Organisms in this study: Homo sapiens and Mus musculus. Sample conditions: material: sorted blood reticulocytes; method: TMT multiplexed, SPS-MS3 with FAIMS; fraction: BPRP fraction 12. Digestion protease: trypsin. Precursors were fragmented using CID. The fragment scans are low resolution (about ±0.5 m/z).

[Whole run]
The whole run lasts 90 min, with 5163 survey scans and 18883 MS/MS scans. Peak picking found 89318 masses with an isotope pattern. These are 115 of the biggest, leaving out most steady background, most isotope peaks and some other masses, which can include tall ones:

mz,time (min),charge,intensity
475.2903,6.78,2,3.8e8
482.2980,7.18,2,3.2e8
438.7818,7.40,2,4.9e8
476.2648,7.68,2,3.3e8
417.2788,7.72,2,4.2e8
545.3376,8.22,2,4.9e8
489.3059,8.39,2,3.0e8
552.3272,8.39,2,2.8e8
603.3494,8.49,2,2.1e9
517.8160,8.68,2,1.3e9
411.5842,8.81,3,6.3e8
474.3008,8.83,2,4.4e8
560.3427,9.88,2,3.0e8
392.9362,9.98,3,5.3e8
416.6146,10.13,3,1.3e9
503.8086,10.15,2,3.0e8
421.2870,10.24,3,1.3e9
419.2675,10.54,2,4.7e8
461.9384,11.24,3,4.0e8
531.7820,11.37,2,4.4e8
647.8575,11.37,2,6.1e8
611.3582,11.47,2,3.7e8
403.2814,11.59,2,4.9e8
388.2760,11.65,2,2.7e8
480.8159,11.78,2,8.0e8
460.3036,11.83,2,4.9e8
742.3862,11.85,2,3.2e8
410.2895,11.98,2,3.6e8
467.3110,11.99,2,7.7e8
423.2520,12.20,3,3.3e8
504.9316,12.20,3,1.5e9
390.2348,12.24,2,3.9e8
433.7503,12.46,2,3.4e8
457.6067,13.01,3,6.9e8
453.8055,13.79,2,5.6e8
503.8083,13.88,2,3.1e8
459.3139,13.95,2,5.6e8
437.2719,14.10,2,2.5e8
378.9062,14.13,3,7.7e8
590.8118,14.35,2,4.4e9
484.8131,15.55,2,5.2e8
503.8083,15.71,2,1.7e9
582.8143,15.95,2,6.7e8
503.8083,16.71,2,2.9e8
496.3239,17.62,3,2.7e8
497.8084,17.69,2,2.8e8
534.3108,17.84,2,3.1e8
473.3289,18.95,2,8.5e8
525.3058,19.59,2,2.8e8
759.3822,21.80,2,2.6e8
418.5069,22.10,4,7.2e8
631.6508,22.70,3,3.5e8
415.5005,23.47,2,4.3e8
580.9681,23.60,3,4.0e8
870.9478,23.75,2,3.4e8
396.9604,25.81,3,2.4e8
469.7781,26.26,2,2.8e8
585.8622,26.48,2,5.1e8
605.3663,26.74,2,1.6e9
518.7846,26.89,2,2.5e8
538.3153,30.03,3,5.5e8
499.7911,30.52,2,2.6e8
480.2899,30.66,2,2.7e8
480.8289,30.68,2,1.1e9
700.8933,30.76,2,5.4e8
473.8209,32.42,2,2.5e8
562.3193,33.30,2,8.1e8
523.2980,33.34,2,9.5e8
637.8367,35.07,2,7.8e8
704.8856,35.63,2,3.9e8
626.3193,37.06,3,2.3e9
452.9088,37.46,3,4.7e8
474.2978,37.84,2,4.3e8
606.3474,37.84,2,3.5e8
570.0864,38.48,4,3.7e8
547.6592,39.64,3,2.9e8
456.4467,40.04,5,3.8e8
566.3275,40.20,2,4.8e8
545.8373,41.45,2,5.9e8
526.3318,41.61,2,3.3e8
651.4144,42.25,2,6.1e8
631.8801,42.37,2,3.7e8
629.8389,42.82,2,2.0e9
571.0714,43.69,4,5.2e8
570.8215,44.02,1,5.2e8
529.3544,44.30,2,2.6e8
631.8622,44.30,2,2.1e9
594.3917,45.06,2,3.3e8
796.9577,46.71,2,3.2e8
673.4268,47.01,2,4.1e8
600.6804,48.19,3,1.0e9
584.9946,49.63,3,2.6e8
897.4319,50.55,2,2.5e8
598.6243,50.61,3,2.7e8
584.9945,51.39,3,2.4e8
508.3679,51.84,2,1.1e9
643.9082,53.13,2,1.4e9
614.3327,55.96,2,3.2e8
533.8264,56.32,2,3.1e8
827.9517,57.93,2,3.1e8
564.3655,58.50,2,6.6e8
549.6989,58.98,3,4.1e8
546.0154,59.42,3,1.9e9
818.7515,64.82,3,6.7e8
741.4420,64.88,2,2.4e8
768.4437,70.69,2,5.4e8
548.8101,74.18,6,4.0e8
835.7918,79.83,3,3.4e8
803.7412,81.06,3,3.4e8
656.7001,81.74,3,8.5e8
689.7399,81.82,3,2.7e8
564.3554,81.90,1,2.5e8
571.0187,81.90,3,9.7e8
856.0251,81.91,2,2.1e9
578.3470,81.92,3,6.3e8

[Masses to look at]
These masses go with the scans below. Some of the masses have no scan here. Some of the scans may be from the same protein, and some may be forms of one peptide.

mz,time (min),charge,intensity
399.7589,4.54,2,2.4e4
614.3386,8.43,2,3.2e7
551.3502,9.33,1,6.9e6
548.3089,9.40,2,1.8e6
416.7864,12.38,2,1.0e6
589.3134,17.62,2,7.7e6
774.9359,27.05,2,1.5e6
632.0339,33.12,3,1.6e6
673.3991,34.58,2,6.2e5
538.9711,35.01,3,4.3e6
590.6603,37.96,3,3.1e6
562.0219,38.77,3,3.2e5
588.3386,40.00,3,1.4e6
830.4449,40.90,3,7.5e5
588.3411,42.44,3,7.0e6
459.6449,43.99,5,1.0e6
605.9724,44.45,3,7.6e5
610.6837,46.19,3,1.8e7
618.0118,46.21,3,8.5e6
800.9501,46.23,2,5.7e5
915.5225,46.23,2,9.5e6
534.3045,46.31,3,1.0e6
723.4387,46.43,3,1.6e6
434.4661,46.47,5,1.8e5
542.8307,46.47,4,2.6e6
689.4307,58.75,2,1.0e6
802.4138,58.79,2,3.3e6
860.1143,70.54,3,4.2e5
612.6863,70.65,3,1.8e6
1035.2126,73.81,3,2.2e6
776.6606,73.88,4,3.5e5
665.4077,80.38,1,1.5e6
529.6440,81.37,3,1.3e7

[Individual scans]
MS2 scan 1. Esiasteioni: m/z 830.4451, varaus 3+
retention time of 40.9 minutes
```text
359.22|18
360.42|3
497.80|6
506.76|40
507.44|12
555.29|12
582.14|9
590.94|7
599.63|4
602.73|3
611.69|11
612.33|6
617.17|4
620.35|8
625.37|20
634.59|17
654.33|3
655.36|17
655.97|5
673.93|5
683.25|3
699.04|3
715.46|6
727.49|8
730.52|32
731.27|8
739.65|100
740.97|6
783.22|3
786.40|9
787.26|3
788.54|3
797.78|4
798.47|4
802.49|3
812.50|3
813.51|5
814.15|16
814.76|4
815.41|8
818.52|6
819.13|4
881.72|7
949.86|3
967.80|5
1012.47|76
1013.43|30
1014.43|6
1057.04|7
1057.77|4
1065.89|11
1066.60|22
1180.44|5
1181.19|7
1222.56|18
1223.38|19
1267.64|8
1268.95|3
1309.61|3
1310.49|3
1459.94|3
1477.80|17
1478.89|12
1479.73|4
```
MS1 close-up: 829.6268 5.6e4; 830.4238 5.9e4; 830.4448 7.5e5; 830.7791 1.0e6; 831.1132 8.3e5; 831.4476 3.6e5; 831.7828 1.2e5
Ion assignments:
y3 +PSR 359.22
y5 +PV 555.29
y8 +SGS 786.40
y10 +PE 1012.47
y12 +PI 1222.56
y12++ 611.69
y13 +S 1309.61
y13++ 655.36
b4 727.49
b10 1267.64
b10++ 634.59
b19++ 1065.89
b11-H2O++ 673.93
b19-H2O++ 1057.04
y10++ or b7++ 506.76
y6-NH3 or b10-H2O++ 625.37
b12-H2O++ or y15-H2O++ 730.52
y15++ or b12++ 739.65
b12 or y15 1477.80
y8 isotope 787.26
y10 isotope 1013.43
y13 isotope 1310.49
Assignment: [TMT6plex]-QLQQSPTPASPIPESGSPVPSR
ID confidence: 0.99
Other possibilities: none close
Source protein: Codanin-1 (Cdan1, Q8CC12)

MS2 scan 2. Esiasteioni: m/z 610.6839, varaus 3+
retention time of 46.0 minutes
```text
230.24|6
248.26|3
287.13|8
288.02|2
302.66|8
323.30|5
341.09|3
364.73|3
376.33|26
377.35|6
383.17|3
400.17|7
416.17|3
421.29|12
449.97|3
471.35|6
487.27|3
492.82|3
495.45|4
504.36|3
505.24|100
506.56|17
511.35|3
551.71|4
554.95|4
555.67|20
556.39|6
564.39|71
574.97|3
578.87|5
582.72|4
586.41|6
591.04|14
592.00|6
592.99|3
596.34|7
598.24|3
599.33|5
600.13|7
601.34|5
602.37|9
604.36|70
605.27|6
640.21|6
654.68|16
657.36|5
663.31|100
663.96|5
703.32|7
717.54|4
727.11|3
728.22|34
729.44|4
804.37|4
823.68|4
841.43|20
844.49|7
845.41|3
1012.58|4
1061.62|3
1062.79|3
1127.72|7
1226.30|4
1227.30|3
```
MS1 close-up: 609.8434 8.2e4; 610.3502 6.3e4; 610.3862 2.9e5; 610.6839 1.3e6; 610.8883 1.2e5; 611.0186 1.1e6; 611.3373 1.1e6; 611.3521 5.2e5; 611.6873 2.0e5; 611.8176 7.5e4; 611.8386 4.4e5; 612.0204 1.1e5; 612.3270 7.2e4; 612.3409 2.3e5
Ion assignments:
y1 +K[TMT6plex] 376.33
y2 +E 505.24
y3 +V 604.36
y4 +V 703.32
y7++ +GND 495.45
y8++ +L 551.71
b2 +[TMT6plex]-LQ 471.35
b5 +EQL 841.43
b5++ 421.29
b7 +GN 1012.58
b7++ 506.56
b8 +D 1127.72
b8++ 564.39
b10++ +VV 663.31
y2-H2O 487.27
y3-H2O 586.41
b8-H2O++ or b8-NH3++ 555.67
b4 or b11++ 728.22
y1 isotope 377.35
y3 isotope 605.27
Assignment: [TMT6plex]-LQEQLGNDVVEK[TMT6plex]
ID confidence: 0.99
Other possibilities: none close
Source protein: Phosphomannomutase 2 (Pmm2, Q9Z2M7)

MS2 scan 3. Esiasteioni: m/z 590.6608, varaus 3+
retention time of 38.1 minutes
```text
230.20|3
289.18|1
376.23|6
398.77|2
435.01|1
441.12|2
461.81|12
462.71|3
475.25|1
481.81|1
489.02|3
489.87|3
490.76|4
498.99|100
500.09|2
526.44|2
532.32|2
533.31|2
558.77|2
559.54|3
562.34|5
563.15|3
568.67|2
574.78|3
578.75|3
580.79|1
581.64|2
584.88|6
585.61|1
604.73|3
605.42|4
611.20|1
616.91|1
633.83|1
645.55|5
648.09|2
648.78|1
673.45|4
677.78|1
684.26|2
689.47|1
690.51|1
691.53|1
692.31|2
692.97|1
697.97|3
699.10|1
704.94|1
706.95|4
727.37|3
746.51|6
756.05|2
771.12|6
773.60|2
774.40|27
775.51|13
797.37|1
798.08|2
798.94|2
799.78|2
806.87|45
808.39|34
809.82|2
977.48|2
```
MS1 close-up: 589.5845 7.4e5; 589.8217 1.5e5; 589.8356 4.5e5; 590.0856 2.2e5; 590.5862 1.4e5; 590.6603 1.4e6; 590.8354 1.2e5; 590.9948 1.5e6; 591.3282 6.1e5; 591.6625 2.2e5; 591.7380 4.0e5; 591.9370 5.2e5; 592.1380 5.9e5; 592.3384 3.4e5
Ion assignments: none made
Assignment: unidentified

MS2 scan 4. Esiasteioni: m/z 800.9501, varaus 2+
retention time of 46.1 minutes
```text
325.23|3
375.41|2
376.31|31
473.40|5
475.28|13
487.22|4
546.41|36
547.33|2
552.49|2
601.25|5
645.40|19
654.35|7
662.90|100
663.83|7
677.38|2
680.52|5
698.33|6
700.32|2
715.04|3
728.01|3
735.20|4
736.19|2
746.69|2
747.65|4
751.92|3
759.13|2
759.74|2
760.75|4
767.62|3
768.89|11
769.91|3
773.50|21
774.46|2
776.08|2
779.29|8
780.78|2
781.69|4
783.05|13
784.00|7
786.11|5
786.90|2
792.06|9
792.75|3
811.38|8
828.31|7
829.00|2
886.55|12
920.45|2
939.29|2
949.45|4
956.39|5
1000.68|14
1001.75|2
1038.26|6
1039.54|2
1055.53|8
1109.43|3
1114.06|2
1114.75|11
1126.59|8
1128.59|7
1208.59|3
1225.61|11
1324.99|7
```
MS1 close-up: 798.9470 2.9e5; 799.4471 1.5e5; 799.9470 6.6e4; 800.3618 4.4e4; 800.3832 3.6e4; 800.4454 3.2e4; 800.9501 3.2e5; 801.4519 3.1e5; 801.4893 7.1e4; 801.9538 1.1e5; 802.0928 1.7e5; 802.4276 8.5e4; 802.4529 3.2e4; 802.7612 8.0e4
Ion assignments:
y1 +K[TMT6plex] 376.31
y2 +V 475.28
y3 +A 546.41
y4 +V 645.40
y5 +Q 773.50
y6 +L 886.55
y7 +N 1000.68
y8 +N 1114.75
y10++ +PL 662.90
b4 487.22
b5 +N 601.25
b7 +NL 828.31
b8 +Q 956.39
b9 +V 1055.53
b10 +A 1126.59
b11 +V 1225.61
b6-NH3 698.33
b7-NH3 811.38
b11-NH3 1208.59
precursor-H2O++ 792.06
y3 isotope 547.33
y5 isotope 774.46
y7 isotope 1001.75
Assignment: M[Oxidation]EPLNNLQVAVK[TMT6plex]
ID confidence: 0.99
Other possibilities: none close
Source protein: AP-1 complex subunit beta-1 (Ap1b1, O35643) (or a close relative)

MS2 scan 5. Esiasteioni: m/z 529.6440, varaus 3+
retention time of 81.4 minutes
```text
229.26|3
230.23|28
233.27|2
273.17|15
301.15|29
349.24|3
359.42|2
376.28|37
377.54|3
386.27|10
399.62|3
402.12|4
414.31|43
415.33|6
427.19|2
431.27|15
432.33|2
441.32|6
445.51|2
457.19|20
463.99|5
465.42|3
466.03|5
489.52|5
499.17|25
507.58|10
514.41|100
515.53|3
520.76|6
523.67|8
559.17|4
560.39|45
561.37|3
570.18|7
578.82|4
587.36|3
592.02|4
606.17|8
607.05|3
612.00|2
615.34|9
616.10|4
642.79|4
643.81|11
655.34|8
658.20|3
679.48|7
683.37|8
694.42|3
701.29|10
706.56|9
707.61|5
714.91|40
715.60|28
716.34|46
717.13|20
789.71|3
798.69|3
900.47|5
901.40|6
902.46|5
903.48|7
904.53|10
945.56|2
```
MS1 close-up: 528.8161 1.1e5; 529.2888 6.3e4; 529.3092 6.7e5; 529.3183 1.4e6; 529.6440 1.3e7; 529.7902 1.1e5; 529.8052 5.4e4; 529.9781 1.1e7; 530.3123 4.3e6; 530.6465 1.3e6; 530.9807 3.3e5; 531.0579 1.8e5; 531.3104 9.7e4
Ion assignments:
y1 +K[TMT6plex] 376.28
y3 +AI 560.39
y6 +FTD[Cation:Na] 945.56
y8++ +DL 587.36
y9++ +I 643.81
b1 +[TMT6plex]-A 301.15
b2 +I 414.31
b7++ 514.41
b9++ +AI 606.17
y4-H2O 679.48
a1 273.17
a2 or b5-H2O++ 386.27
precursor-H2O+++ 523.67
b2 isotope 415.33
y3 isotope 561.37
Assignment: [TMT6plex]-AIDLFTDAIK[TMT6plex] + a sodium ion in place of a proton (+21.982 Da) (site open)
ID confidence: 0.90
Other possibilities: none close
Source protein: Hsc70-interacting protein (St13, Q99L47) (or a close relative)

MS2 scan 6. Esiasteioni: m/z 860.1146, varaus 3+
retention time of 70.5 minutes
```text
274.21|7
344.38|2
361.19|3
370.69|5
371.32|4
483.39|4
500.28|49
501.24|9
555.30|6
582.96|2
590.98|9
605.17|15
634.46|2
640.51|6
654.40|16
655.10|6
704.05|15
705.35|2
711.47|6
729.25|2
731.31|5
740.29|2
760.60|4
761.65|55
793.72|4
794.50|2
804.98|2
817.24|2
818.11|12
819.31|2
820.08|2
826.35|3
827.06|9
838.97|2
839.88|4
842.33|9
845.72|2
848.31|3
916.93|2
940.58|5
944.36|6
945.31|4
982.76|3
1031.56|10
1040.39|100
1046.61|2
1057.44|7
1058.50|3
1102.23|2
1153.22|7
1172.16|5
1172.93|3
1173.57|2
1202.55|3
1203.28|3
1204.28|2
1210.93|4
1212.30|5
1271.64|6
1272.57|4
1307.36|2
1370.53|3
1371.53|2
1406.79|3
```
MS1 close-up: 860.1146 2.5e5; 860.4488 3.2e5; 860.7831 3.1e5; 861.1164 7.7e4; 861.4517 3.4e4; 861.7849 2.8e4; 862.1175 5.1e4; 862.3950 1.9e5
Ion assignments: none made
Assignment: no reliable match

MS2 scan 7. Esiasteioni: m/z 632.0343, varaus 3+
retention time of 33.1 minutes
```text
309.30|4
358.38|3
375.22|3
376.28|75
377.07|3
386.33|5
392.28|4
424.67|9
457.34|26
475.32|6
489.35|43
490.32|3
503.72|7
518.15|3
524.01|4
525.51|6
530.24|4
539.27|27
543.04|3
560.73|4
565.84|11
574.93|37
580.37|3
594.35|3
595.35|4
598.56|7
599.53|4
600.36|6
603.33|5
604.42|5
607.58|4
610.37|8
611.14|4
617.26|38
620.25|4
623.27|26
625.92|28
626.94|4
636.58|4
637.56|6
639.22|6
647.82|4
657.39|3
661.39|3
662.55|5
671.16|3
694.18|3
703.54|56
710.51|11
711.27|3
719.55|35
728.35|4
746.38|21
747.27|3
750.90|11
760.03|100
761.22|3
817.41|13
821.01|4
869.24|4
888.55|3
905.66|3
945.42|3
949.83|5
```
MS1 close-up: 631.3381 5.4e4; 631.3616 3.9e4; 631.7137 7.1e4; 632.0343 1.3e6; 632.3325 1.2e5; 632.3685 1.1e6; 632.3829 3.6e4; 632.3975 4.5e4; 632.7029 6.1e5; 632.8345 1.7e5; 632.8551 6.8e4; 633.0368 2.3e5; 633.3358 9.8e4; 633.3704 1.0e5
Ion assignments:
y1 +K[TMT6plex] 376.28
y2 +I 489.35
y3 +Q 617.26
y4 +E 746.38
y5 +A 817.41
y6 +A 888.55
y7 +G 945.42
y11++ 719.55
b2 +VK[TMT6plex] 457.34
b5++ +PFM[Oxidation] 424.67
b6++ +T 475.32
b7++ +G 503.72
b8++ +A 539.27
b9++ +A 574.93
b11++ +EQ 703.54
b12++ +I 760.03
y3-NH3 600.36
y11-H2O++ 710.51
b9-H2O++ 565.84
b12-H2O++ 750.90
precursor-H2O+++ 625.92
y2 isotope 490.32
y4 isotope 747.27
Assignment: VK[TMT6plex]PFM[Oxidation]TGAAEQIK[TMT6plex]
ID confidence: 0.98
Other possibilities: none close
Source protein: Translationally-controlled tumor protein (Tpt1, P63028) (or a close relative)

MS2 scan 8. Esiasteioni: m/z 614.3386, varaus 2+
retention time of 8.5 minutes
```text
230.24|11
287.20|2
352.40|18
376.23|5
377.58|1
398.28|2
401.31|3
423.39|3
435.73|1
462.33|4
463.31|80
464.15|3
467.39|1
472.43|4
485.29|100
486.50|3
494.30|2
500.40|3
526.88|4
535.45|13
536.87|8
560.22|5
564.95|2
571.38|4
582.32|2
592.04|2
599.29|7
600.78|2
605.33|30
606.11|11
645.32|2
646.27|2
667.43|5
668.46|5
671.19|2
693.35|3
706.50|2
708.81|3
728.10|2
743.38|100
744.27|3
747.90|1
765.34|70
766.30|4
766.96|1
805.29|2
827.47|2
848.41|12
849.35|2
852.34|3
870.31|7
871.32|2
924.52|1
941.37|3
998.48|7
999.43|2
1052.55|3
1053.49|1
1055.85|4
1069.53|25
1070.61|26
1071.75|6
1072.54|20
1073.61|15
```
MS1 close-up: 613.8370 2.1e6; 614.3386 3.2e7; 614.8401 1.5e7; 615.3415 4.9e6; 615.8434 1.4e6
Ion assignments:
y1 +K[TMT6plex] 376.23
y2 +S 463.31
y6 827.47
y7 +N 941.37
b2 +[TMT6plex]-GN 401.31
b3 +V 500.40
b4 +A 571.38
b6 +GD[Cation:Na] 765.34
b7 +S 852.34
a3 472.43
precursor-H2O++ 605.33
y2 isotope 464.15
b6 isotope 766.30
Assignment: [TMT6plex]-GNVAGDSK[TMT6plex] with a sodium ion in place of a proton (+21.982 Da) (unlocalised)
ID confidence: 0.90
Other possibilities: none close
Source protein: Elongation factor 1-alpha 1 (Eef1a1, P10126) (or a close relative)

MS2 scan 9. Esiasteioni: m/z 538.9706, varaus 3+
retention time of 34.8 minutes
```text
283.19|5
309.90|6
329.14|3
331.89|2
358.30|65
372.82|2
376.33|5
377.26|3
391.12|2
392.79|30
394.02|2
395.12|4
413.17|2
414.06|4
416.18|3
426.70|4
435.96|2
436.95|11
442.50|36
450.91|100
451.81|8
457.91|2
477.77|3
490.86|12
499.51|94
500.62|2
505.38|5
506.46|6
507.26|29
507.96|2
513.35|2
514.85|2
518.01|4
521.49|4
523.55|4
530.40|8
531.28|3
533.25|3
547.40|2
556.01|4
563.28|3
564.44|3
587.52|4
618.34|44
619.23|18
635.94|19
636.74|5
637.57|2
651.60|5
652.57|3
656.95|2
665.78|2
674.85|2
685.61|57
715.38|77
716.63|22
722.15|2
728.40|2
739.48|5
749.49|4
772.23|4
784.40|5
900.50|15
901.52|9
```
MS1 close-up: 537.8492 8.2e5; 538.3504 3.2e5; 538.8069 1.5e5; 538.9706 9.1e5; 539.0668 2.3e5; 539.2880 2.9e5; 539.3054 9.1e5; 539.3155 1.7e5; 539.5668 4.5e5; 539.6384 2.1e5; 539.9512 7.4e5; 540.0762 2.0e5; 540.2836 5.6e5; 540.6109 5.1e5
Ion assignments:
b2 +FK[TMT6plex] 505.38
y7++ or b4++ 358.30
y9++ or b6++ 450.91
b7++ or y10++ 499.51
y6 or b3 618.34
y7 or b4 715.38
b6 or y9 900.50
Assignment: FK[TMT6plex]LPGQPPASMGR
ID confidence: 0.80
Other possibilities: none close
Source protein: Rab GDP dissociation inhibitor beta (Gdi2, Q61598), if the peptide is right

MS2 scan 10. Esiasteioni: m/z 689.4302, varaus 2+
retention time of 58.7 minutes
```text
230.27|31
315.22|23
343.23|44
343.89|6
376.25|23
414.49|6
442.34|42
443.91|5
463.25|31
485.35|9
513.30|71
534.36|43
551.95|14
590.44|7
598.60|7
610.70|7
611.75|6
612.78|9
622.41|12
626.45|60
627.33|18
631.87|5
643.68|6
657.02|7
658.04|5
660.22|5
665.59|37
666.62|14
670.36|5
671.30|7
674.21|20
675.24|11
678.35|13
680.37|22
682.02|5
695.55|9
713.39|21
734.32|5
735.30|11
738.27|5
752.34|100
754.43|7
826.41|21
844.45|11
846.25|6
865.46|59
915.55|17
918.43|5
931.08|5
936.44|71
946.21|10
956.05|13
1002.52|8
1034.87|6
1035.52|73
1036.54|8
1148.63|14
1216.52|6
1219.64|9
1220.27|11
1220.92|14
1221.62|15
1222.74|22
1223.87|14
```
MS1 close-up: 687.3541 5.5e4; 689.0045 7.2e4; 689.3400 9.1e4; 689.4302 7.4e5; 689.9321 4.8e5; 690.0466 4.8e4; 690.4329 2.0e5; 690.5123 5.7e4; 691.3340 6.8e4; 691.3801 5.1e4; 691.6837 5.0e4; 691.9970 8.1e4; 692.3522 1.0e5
Ion assignments:
y1 +K[TMT6plex] 376.25
y2 +S 463.25
y3 +A 534.36
y4 +M 665.59
y5 +S 752.34
y6 +I 865.46
y7 +A 936.44
y8 +V 1035.52
b1 +[TMT6plex]-I 343.23
b2 +V 442.34
b3 +A 513.30
b4 +I 626.45
b5 +S 713.39
b6 +M 844.45
b7 +A 915.55
b8 +S 1002.52
y5-H2O 734.32
y5-NH3 735.30
y7-H2O 918.43
b6-H2O 826.41
a1 315.22
a3 485.35
precursor-H2O++ 680.37
b4 isotope 627.33
y4 isotope 666.62
y8 isotope 1036.54
Assignment: [TMT6plex]-IVAISMASK[TMT6plex]
ID confidence: 0.99
Other possibilities: none close
Source protein: Transcriptional repressor NF-X1 (Nfx1, B1AY10)

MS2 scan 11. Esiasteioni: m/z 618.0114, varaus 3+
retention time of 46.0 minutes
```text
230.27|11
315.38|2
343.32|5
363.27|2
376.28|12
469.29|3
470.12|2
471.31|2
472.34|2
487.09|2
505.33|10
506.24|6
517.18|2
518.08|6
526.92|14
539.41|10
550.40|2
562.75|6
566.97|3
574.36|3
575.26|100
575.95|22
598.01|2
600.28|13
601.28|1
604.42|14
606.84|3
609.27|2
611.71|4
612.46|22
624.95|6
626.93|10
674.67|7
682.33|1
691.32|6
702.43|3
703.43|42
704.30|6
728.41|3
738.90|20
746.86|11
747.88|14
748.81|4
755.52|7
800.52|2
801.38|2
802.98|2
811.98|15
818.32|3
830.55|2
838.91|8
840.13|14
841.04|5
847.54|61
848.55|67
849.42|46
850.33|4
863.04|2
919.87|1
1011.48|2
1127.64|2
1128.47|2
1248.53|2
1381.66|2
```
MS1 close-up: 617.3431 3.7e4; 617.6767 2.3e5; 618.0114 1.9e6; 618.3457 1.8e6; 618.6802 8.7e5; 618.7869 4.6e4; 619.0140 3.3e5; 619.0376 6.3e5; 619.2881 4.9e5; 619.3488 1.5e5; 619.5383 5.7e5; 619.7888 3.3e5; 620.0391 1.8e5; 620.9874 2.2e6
Compared with scan 2, this peptide measures about 21.98 Da heavier. Shared peaks include scan 2's b2, y1, y2, y3 and y4. Shifted by that mass, divided by the ion's charge: that scan's b8++ to 575.26, y8++ to 562.75.
Ion assignments:
y1 +K[TMT6plex] 376.28
y2 +E 505.33
y3 +V 604.42
y4 +V 703.43
y7 +GND[Cation:Na] 1011.48
y8++ +L 562.75
y9++ +Q 626.93
y10++ +E 691.32
y11++ +Q 755.52
b1 +[TMT6plex]-L 343.32
b2 +Q 471.31
b3 +E 600.28
b4 +Q 728.41
b8++ 575.26
b9++ +V 624.95
b11++ +VE 738.90
y11-NH3++ or y11-H2O++ 746.86
b3 isotope 601.28
y4 isotope 704.30
Assignment: [TMT6plex]-LQEQLGNDVVEK[TMT6plex] + a sodium ion in place of a proton (+21.982 Da) (site open)
ID confidence: 0.90
Other possibilities: none close
Source protein: Phosphomannomutase 2 (Pmm2, Q9Z2M7)

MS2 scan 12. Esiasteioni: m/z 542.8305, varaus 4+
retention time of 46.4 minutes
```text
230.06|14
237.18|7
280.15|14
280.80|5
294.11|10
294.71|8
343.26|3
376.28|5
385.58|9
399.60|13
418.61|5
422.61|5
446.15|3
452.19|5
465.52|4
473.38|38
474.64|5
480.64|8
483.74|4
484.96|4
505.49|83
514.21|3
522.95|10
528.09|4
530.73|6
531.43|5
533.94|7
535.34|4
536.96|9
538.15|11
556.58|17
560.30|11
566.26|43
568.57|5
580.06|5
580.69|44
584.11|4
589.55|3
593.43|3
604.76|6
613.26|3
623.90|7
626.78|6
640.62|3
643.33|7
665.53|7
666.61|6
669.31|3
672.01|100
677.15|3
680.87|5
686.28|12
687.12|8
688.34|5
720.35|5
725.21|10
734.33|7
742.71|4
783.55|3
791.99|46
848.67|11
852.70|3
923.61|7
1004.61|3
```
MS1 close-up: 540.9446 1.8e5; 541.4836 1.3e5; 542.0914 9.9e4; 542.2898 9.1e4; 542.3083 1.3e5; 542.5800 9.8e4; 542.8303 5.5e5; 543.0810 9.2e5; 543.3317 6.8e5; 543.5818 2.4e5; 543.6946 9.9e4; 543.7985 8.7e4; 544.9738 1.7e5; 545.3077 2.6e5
Ion assignments:
y1 +K[TMT6plex] 376.28
y2 +P 473.38
y6 923.61
y8++ +HV 580.69
y10++ +PD 686.28
b1++ +[TMT6plex]-K[TMT6plex] 294.11
b3++ +PL 399.60
b5++ +PD 505.49
b11++ 848.67
b11+++ 566.26
Assignment: [TMT6plex]-K[TMT6plex]PLPDHVSIVEPK[TMT6plex] and a sodium ion in place of a proton (+21.982 Da), position not fixed by the fragments
ID confidence: 0.90
Other possibilities: none close
Source protein: Small ribosomal subunit protein uS3 (Rps3, P62908)

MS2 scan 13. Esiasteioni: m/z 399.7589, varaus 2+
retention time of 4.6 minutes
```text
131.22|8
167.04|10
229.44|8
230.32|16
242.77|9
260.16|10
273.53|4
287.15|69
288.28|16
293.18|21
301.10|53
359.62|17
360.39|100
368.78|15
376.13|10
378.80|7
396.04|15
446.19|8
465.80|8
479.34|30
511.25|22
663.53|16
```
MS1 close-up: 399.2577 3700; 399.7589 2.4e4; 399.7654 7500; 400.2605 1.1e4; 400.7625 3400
Ion assignments: none made
Assignment: no confident match

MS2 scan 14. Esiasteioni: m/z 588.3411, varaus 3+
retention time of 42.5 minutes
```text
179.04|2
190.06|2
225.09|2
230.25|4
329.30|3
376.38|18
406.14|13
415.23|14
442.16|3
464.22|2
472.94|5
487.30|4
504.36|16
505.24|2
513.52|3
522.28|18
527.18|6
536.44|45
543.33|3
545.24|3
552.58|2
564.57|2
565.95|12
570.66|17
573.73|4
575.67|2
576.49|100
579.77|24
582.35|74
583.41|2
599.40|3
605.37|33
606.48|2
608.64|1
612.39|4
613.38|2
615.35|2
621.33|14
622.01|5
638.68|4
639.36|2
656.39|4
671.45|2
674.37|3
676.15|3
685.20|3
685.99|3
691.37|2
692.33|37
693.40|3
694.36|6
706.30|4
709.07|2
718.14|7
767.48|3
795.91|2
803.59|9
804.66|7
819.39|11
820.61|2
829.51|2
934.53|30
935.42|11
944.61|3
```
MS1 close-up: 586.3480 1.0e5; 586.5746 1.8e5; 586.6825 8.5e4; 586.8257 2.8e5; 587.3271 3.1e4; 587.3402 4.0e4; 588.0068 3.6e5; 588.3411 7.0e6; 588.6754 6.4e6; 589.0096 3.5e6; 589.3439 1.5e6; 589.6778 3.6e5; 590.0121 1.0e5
Ion assignments:
y1 +K[TMT6plex] 376.38
y2 +Q 504.36
y3 +T 605.37
y4 +S 692.33
y5 +H 829.51
y5++ 415.23
y6 +D 944.61
y10++ 718.14
b1 +[TMT6plex]-V 329.30
b3 +IT 543.33
b4 +Y 706.30
b5 +L 819.39
b6 +D 934.53
b7++ +H 536.44
b8++ +S 579.77
b10++ +TQ 694.36
y2-NH3 487.30
y4-H2O 674.37
y5-H2O++ 406.14
b8-H2O++ 570.66
b9-H2O++ 621.33
precursor-H2O+++ 582.35
y2 isotope 505.24
y3 isotope 606.48
y4 isotope 693.40
b6 isotope 935.42
Assignment: [TMT6plex]-VITYLDHSTQK[TMT6plex]
ID confidence: 0.99
Other possibilities: none close
Source protein: Cullin-4A (Cul4a, Q3TCH7)

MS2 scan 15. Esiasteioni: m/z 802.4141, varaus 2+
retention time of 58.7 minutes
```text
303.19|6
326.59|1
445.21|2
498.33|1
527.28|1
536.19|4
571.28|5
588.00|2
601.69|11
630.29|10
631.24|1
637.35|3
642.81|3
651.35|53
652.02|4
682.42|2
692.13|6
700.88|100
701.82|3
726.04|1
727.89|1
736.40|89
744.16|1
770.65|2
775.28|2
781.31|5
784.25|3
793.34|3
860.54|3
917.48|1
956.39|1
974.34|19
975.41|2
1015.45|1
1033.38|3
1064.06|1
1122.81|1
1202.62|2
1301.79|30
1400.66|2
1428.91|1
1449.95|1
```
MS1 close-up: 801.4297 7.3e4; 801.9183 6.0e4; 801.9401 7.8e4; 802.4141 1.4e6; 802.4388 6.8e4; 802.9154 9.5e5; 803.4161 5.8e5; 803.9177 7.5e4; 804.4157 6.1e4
Ion assignments:
y3 +VAN 303.19
y6 +PMV 630.29
y10 1033.38
b3 +[TMT6plex]-DLI 571.28
b6 +SDS 860.54
b7 +N 974.34
b9 +PM 1202.62
b10 +V 1301.79
b11 +V 1400.66
precursor-H2O++ 793.34
y6 isotope 631.24
b7 isotope 975.41
Assignment: [TMT6plex]-DLISDSNPMVVAN
ID confidence: 0.99
Other possibilities: none close
Source protein: AP-1 complex subunit beta-1 (Ap1b1, O35643)

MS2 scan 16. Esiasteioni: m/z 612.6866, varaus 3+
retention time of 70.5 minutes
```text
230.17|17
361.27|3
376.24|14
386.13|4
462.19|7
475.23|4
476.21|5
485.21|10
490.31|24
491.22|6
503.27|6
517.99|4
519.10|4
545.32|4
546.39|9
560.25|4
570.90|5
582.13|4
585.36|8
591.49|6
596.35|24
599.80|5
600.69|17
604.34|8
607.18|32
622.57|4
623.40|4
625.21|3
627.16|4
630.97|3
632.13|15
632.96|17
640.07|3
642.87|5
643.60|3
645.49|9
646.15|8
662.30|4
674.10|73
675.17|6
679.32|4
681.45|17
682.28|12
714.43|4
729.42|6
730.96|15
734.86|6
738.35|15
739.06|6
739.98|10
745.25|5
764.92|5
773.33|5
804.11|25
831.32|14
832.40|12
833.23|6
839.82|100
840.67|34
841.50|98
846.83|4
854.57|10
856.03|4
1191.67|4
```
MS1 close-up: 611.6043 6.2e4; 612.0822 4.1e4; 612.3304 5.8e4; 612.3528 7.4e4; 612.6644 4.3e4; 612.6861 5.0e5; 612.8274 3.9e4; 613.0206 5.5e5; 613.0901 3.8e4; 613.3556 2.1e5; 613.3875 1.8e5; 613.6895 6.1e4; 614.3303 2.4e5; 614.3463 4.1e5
Ion assignments: none made
Assignment: unassigned

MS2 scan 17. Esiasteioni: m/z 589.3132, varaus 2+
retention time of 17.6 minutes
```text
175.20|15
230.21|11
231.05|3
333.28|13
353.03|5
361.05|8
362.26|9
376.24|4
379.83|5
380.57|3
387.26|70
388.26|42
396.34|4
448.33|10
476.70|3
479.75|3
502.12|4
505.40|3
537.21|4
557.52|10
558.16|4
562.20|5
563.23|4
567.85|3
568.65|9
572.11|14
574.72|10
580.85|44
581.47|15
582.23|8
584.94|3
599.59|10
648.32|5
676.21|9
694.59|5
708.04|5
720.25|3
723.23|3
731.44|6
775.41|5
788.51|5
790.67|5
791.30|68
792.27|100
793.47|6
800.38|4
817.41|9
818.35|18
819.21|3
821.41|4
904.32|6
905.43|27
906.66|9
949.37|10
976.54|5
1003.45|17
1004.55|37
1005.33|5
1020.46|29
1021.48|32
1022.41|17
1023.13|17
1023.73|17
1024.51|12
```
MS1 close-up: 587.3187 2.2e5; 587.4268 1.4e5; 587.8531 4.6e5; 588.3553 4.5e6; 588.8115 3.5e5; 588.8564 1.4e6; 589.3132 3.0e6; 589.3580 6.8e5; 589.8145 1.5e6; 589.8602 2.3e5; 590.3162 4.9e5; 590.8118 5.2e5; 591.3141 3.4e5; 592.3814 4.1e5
Ion assignments:
y1 +R 175.20
y3 +LV 387.26
y7 817.41
b1 +[TMT6plex]-M 361.05
b2 +S 448.33
b3 +N 562.20
b4 +N 676.21
b5 +D 791.30
b6 +L 904.32
b7 +V 1003.45
y7-NH3 800.38
a1 333.28
a4 648.32
Assignment: [TMT6plex]-MSNNDLVR
ID confidence: 0.99
Other possibilities: none close
Source protein: Tropomodulin-1 (Tmod1, P49813)

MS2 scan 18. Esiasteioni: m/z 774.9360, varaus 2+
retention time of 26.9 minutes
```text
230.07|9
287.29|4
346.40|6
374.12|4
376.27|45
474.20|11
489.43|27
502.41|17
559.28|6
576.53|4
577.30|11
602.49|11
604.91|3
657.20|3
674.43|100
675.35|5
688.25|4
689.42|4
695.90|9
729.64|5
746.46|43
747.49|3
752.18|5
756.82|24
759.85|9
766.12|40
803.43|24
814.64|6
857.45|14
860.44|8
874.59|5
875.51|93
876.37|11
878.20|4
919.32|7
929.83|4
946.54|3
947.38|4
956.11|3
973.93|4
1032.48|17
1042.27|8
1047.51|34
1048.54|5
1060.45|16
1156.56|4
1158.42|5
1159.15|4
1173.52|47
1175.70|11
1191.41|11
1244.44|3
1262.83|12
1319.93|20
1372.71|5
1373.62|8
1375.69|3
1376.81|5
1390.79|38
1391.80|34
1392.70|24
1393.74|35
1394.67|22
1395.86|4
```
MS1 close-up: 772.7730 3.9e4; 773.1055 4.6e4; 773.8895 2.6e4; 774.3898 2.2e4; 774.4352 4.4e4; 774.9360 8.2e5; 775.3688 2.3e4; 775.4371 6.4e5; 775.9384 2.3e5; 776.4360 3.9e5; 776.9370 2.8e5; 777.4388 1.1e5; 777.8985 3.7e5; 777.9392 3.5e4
Ion assignments:
y1 +K[TMT6plex] 376.27
y2 +L 489.43
y3 +L 602.49
y5 +GS 746.46
y6 +E 875.51
y8 +GD 1047.51
y9 +Q 1175.70
y10 +S 1262.83
b1 +[TMT6plex]-G 287.29
b3 +SQ 502.41
b4 +G 559.28
b5 +D 674.43
b6 +E 803.43
b7 +G 860.44
b8 +S 947.38
b9 +L 1060.45
b10 +L 1173.52
y6-H2O 857.45
b5-NH3 657.20
b10-NH3 1156.56
a2 346.40
a3 474.20
a9 1032.48
precursor-H2O++ 766.12
b5 isotope 675.35
y5 isotope 747.49
y6 isotope 876.37
y8 isotope 1048.54
Assignment: [TMT6plex]-GSQGDEGSLLK[TMT6plex]
ID confidence: 0.99
Other possibilities: none close
Source protein: WD repeat-containing protein 62 (Wdr62, Q3U3T8)

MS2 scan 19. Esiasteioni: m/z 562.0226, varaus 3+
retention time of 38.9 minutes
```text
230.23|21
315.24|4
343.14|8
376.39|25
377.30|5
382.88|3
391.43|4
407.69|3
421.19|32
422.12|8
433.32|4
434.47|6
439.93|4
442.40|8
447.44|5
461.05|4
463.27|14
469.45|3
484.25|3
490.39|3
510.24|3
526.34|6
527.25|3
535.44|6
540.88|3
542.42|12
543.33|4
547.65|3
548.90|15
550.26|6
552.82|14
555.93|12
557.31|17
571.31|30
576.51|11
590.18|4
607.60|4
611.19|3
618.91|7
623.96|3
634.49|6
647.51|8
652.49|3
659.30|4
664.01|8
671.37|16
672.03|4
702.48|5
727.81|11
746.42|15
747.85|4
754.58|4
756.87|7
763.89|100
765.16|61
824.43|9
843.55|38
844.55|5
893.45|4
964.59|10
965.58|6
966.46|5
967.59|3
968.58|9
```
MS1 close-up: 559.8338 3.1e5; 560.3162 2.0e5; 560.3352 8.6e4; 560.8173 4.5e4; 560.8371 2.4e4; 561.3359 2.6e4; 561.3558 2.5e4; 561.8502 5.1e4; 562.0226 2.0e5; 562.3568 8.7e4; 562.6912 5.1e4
Ion assignments:
y1 +K[TMT6plex] 376.39
y2 +S 463.27
y3 +L 576.51
y4 +A 647.51
y5 +V 746.42
y6 +P 843.55
y8++ +NR 557.31
y10++ +VE 671.37
b2 +[TMT6plex]-LV 442.40
b3 +E 571.31
b5++ +NR 421.19
b5-NH3 824.43
y1 isotope 377.30
y6 isotope 844.55
Assignment: [TMT6plex]-LVENRPVALSK[TMT6plex]
ID confidence: 0.99
Other possibilities: none close
Source protein: Transmembrane protein 131 (Tmem131, O70472)

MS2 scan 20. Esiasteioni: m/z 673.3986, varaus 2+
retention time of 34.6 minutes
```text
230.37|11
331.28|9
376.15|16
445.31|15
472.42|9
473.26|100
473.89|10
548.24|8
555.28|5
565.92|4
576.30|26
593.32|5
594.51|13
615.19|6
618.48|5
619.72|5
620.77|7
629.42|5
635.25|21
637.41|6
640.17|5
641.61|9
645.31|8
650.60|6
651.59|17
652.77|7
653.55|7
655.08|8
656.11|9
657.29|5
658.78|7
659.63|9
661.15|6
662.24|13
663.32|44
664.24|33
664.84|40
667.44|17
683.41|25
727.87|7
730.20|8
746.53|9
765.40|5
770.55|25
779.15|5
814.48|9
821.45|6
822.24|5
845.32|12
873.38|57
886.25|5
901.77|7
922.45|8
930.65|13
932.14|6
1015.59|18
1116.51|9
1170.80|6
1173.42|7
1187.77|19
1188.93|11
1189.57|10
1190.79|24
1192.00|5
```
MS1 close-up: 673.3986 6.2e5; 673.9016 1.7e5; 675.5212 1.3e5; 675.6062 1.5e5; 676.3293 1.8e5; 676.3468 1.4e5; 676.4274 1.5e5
Ion assignments:
y1 +K[TMT6plex] 376.15
y2 +P 473.26
y4 +PI 683.41
y5 +S 770.55
y7 +NM 1015.59
b1 +[TMT6plex]-T 331.28
b2 +N 445.31
b3 +M 576.30
b4 +S 663.32
b6 +PI 873.38
b4-H2O 645.31
a3 548.24
precursor-H2O++ 664.84
Assignment: [TMT6plex]-TNMSPIPK[TMT6plex]
ID confidence: 0.99
Other possibilities: none close
Source protein: Transcriptional repressor NF-X1 (Nfx1, B1AY10)

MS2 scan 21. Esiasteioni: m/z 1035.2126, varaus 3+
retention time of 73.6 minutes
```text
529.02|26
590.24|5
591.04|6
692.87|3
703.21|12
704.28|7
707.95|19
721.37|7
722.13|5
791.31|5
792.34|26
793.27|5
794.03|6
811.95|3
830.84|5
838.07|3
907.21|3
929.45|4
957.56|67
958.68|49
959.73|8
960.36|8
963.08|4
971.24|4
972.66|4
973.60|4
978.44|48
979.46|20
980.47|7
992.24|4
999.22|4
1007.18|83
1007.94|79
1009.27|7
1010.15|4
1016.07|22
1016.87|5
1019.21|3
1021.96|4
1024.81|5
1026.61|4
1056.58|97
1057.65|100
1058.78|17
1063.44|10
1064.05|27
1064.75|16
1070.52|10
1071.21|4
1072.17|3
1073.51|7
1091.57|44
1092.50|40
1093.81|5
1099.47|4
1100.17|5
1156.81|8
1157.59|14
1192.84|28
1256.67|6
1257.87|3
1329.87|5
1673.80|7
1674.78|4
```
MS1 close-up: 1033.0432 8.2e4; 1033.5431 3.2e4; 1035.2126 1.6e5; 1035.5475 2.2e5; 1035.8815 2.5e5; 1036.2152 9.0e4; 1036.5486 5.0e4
Ion assignments:
y8 1056.58
y8++ 529.02
y15++ 1007.18
y18++ +DAL 1156.81
b6 721.37
b7 +A 792.34
b9 +DA 978.44
b10 +L 1091.57
b5-H2O 590.24
b9-H2O 960.36
b10-H2O 1073.51
a10 or y16++ 1063.44
b7 isotope 793.27
b9 isotope 979.46
Assignment: [Acetyl]-SDEFSLADALPEQSSAK[TMT6plex]PPAVTNTK[TMT6plex]
ID confidence: 0.90
Other possibilities: none close
Source protein: MAPK-interacting and spindle-stabilizing protein-like (Mapk1ip1l, Q8BH93)

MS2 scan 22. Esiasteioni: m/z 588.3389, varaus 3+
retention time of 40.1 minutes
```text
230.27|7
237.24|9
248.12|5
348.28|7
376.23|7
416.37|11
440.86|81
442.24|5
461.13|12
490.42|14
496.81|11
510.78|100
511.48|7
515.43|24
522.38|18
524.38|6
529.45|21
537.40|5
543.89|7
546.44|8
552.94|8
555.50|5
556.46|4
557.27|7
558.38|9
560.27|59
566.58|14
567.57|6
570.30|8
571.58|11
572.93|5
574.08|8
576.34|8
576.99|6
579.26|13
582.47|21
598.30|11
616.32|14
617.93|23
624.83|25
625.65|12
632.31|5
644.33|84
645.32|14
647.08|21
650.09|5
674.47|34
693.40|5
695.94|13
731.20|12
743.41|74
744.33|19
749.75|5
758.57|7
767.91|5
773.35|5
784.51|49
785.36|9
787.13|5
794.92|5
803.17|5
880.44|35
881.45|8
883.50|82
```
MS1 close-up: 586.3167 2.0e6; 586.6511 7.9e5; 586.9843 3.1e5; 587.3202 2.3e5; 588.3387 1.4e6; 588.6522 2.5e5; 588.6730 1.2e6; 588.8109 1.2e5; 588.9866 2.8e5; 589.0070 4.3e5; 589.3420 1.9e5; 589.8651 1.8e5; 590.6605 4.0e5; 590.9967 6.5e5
Ion assignments:
y3 +LQR 416.37
y4 +V 515.43
y5 +E 644.33
y6 +V 743.41
y7 +H 880.44
y7++ 440.86
y8++ +V 490.42
y11++ +SPA 617.93
b3 +[TMT6plex]-VAE 529.45
b4 +S 616.32
b6 +PA 784.51
b7 +V 883.50
b7++ 442.24
b8++ +H 510.78
b9++ +V 560.27
b10++ +E 624.83
b11++ +V 674.47
b12++ +L 731.20
b13++ +Q 794.92
b4-H2O 598.30
precursor-H2O+++ 582.47
y5 isotope 645.32
y6 isotope 744.33
b6 isotope 785.36
y7 isotope 881.45
Assignment: [TMT6plex]-VAESPAVHVEVLQR
ID confidence: 0.99
Other possibilities: none close
Source protein: Pachytene checkpoint protein 2 homolog (Trip13, Q3UA06)

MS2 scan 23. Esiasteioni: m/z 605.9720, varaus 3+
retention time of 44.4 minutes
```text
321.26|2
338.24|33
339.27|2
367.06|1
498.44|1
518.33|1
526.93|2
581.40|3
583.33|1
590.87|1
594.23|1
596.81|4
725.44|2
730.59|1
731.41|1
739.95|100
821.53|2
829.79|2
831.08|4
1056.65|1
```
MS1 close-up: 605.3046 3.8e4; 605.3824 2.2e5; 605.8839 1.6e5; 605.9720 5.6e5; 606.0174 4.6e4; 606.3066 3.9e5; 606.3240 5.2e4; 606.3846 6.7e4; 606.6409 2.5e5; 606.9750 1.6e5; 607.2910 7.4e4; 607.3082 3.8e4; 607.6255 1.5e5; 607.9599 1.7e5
Ion assignments:
y2 +YR 338.24
b8 1056.65
b12++ 739.95
b13++ +Y 821.53
Assignment: [TMT6plex]-HIGLVYSGMGPDYR + a sodium ion in place of a proton (+21.982 Da) (site open)
ID confidence: 0.40
Other possibilities: none close
Source protein: Proteasome subunit alpha type-2 (Psma2, P49722), if the peptide is right

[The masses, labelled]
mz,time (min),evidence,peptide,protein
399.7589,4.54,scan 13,unassigned,-
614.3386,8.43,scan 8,[TMT6plex]-GNVAGDSK[TMT6plex] with a sodium ion in place of a proton (+21.982 Da); the site is not settled,Eef1a1 (or a close relative)
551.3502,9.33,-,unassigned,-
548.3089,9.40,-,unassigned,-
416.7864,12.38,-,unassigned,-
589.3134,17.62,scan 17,[TMT6plex]-MSNNDLVR,Tmod1
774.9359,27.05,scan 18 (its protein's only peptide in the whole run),[TMT6plex]-GSQGDEGSLLK[TMT6plex],Wdr62 (rests on one peptide)
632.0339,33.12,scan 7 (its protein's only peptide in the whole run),VK[TMT6plex]PFM[Oxidation]TGAAEQIK[TMT6plex],Tpt1 (or a close relative) (rests on one peptide)
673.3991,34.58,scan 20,[TMT6plex]-TNMSPIPK[TMT6plex],Nfx1
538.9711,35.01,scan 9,FK[TMT6plex]LPGQPPASMGR (uncertain),"Gdi2, if the peptide is right"
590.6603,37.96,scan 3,unassigned,-
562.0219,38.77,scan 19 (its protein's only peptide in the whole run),[TMT6plex]-LVENRPVALSK[TMT6plex],Tmem131 (rests on one peptide)
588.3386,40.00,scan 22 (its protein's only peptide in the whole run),[TMT6plex]-VAESPAVHVEVLQR,Trip13 (rests on one peptide)
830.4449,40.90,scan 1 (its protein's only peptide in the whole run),[TMT6plex]-QLQQSPTPASPIPESGSPVPSR,Cdan1 (rests on one peptide)
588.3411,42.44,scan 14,[TMT6plex]-VITYLDHSTQK[TMT6plex],Cul4a
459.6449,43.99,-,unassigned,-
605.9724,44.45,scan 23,"[TMT6plex]-HIGLVYSGMGPDYR, carrying a sodium ion in place of a proton (+21.982 Da) at an undetermined site (only a guess)","Psma2, if the peptide is right"
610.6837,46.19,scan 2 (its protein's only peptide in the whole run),[TMT6plex]-LQEQLGNDVVEK[TMT6plex],Pmm2 (rests on one peptide)
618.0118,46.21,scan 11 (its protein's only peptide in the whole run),"[TMT6plex]-LQEQLGNDVVEK[TMT6plex], carrying a sodium ion in place of a proton (+21.982 Da) at an undetermined site",Pmm2 (rests on one peptide)
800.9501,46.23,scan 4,M[Oxidation]EPLNNLQVAVK[TMT6plex],Ap1b1 (or a close relative)
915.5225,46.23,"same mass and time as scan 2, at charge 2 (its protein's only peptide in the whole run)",[TMT6plex]-LQEQLGNDVVEK[TMT6plex],Pmm2 (rests on one peptide)
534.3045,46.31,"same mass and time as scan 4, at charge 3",M[Oxidation]EPLNNLQVAVK[TMT6plex],Ap1b1 (or a close relative)
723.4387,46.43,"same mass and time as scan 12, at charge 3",[TMT6plex]-K[TMT6plex]PLPDHVSIVEPK[TMT6plex] + a sodium ion in place of a proton (+21.982 Da) (site open),Rps3
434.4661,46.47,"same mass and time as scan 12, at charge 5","[TMT6plex]-K[TMT6plex]PLPDHVSIVEPK[TMT6plex], carrying a sodium ion in place of a proton (+21.982 Da) at an undetermined site",Rps3
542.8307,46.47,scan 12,"[TMT6plex]-K[TMT6plex]PLPDHVSIVEPK[TMT6plex] and a sodium ion in place of a proton (+21.982 Da), position not fixed by the fragments",Rps3
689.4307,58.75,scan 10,[TMT6plex]-IVAISMASK[TMT6plex],Nfx1
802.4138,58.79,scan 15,[TMT6plex]-DLISDSNPMVVAN,Ap1b1
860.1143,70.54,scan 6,unassigned,-
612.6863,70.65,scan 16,unassigned,-
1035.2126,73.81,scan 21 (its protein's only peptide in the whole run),[Acetyl]-SDEFSLADALPEQSSAK[TMT6plex]PPAVTNTK[TMT6plex],Mapk1ip1l (rests on one peptide)
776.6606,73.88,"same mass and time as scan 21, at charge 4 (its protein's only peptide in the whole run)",[Acetyl]-SDEFSLADALPEQSSAK[TMT6plex]PPAVTNTK[TMT6plex],Mapk1ip1l (rests on one peptide)
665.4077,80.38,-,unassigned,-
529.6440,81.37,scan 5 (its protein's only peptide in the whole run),"[TMT6plex]-AIDLFTDAIK[TMT6plex] and a sodium ion in place of a proton (+21.982 Da), position not fixed by the fragments",St13 (or a close relative) (rests on one peptide)

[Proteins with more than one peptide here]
- Scans 4 and 15: 2 peptides of AP-1 complex subunit beta-1 (Ap1b1, O35643). These scans cover residues 167-179 and 803-814 of its 943 residues. 1 of the peptides could also come from a close relative.
- Scans 10 and 20: 2 peptides of Transcriptional repressor NF-X1 (Nfx1, B1AY10). These scans cover residues 270-277 and 905-913 of its 1114 residues.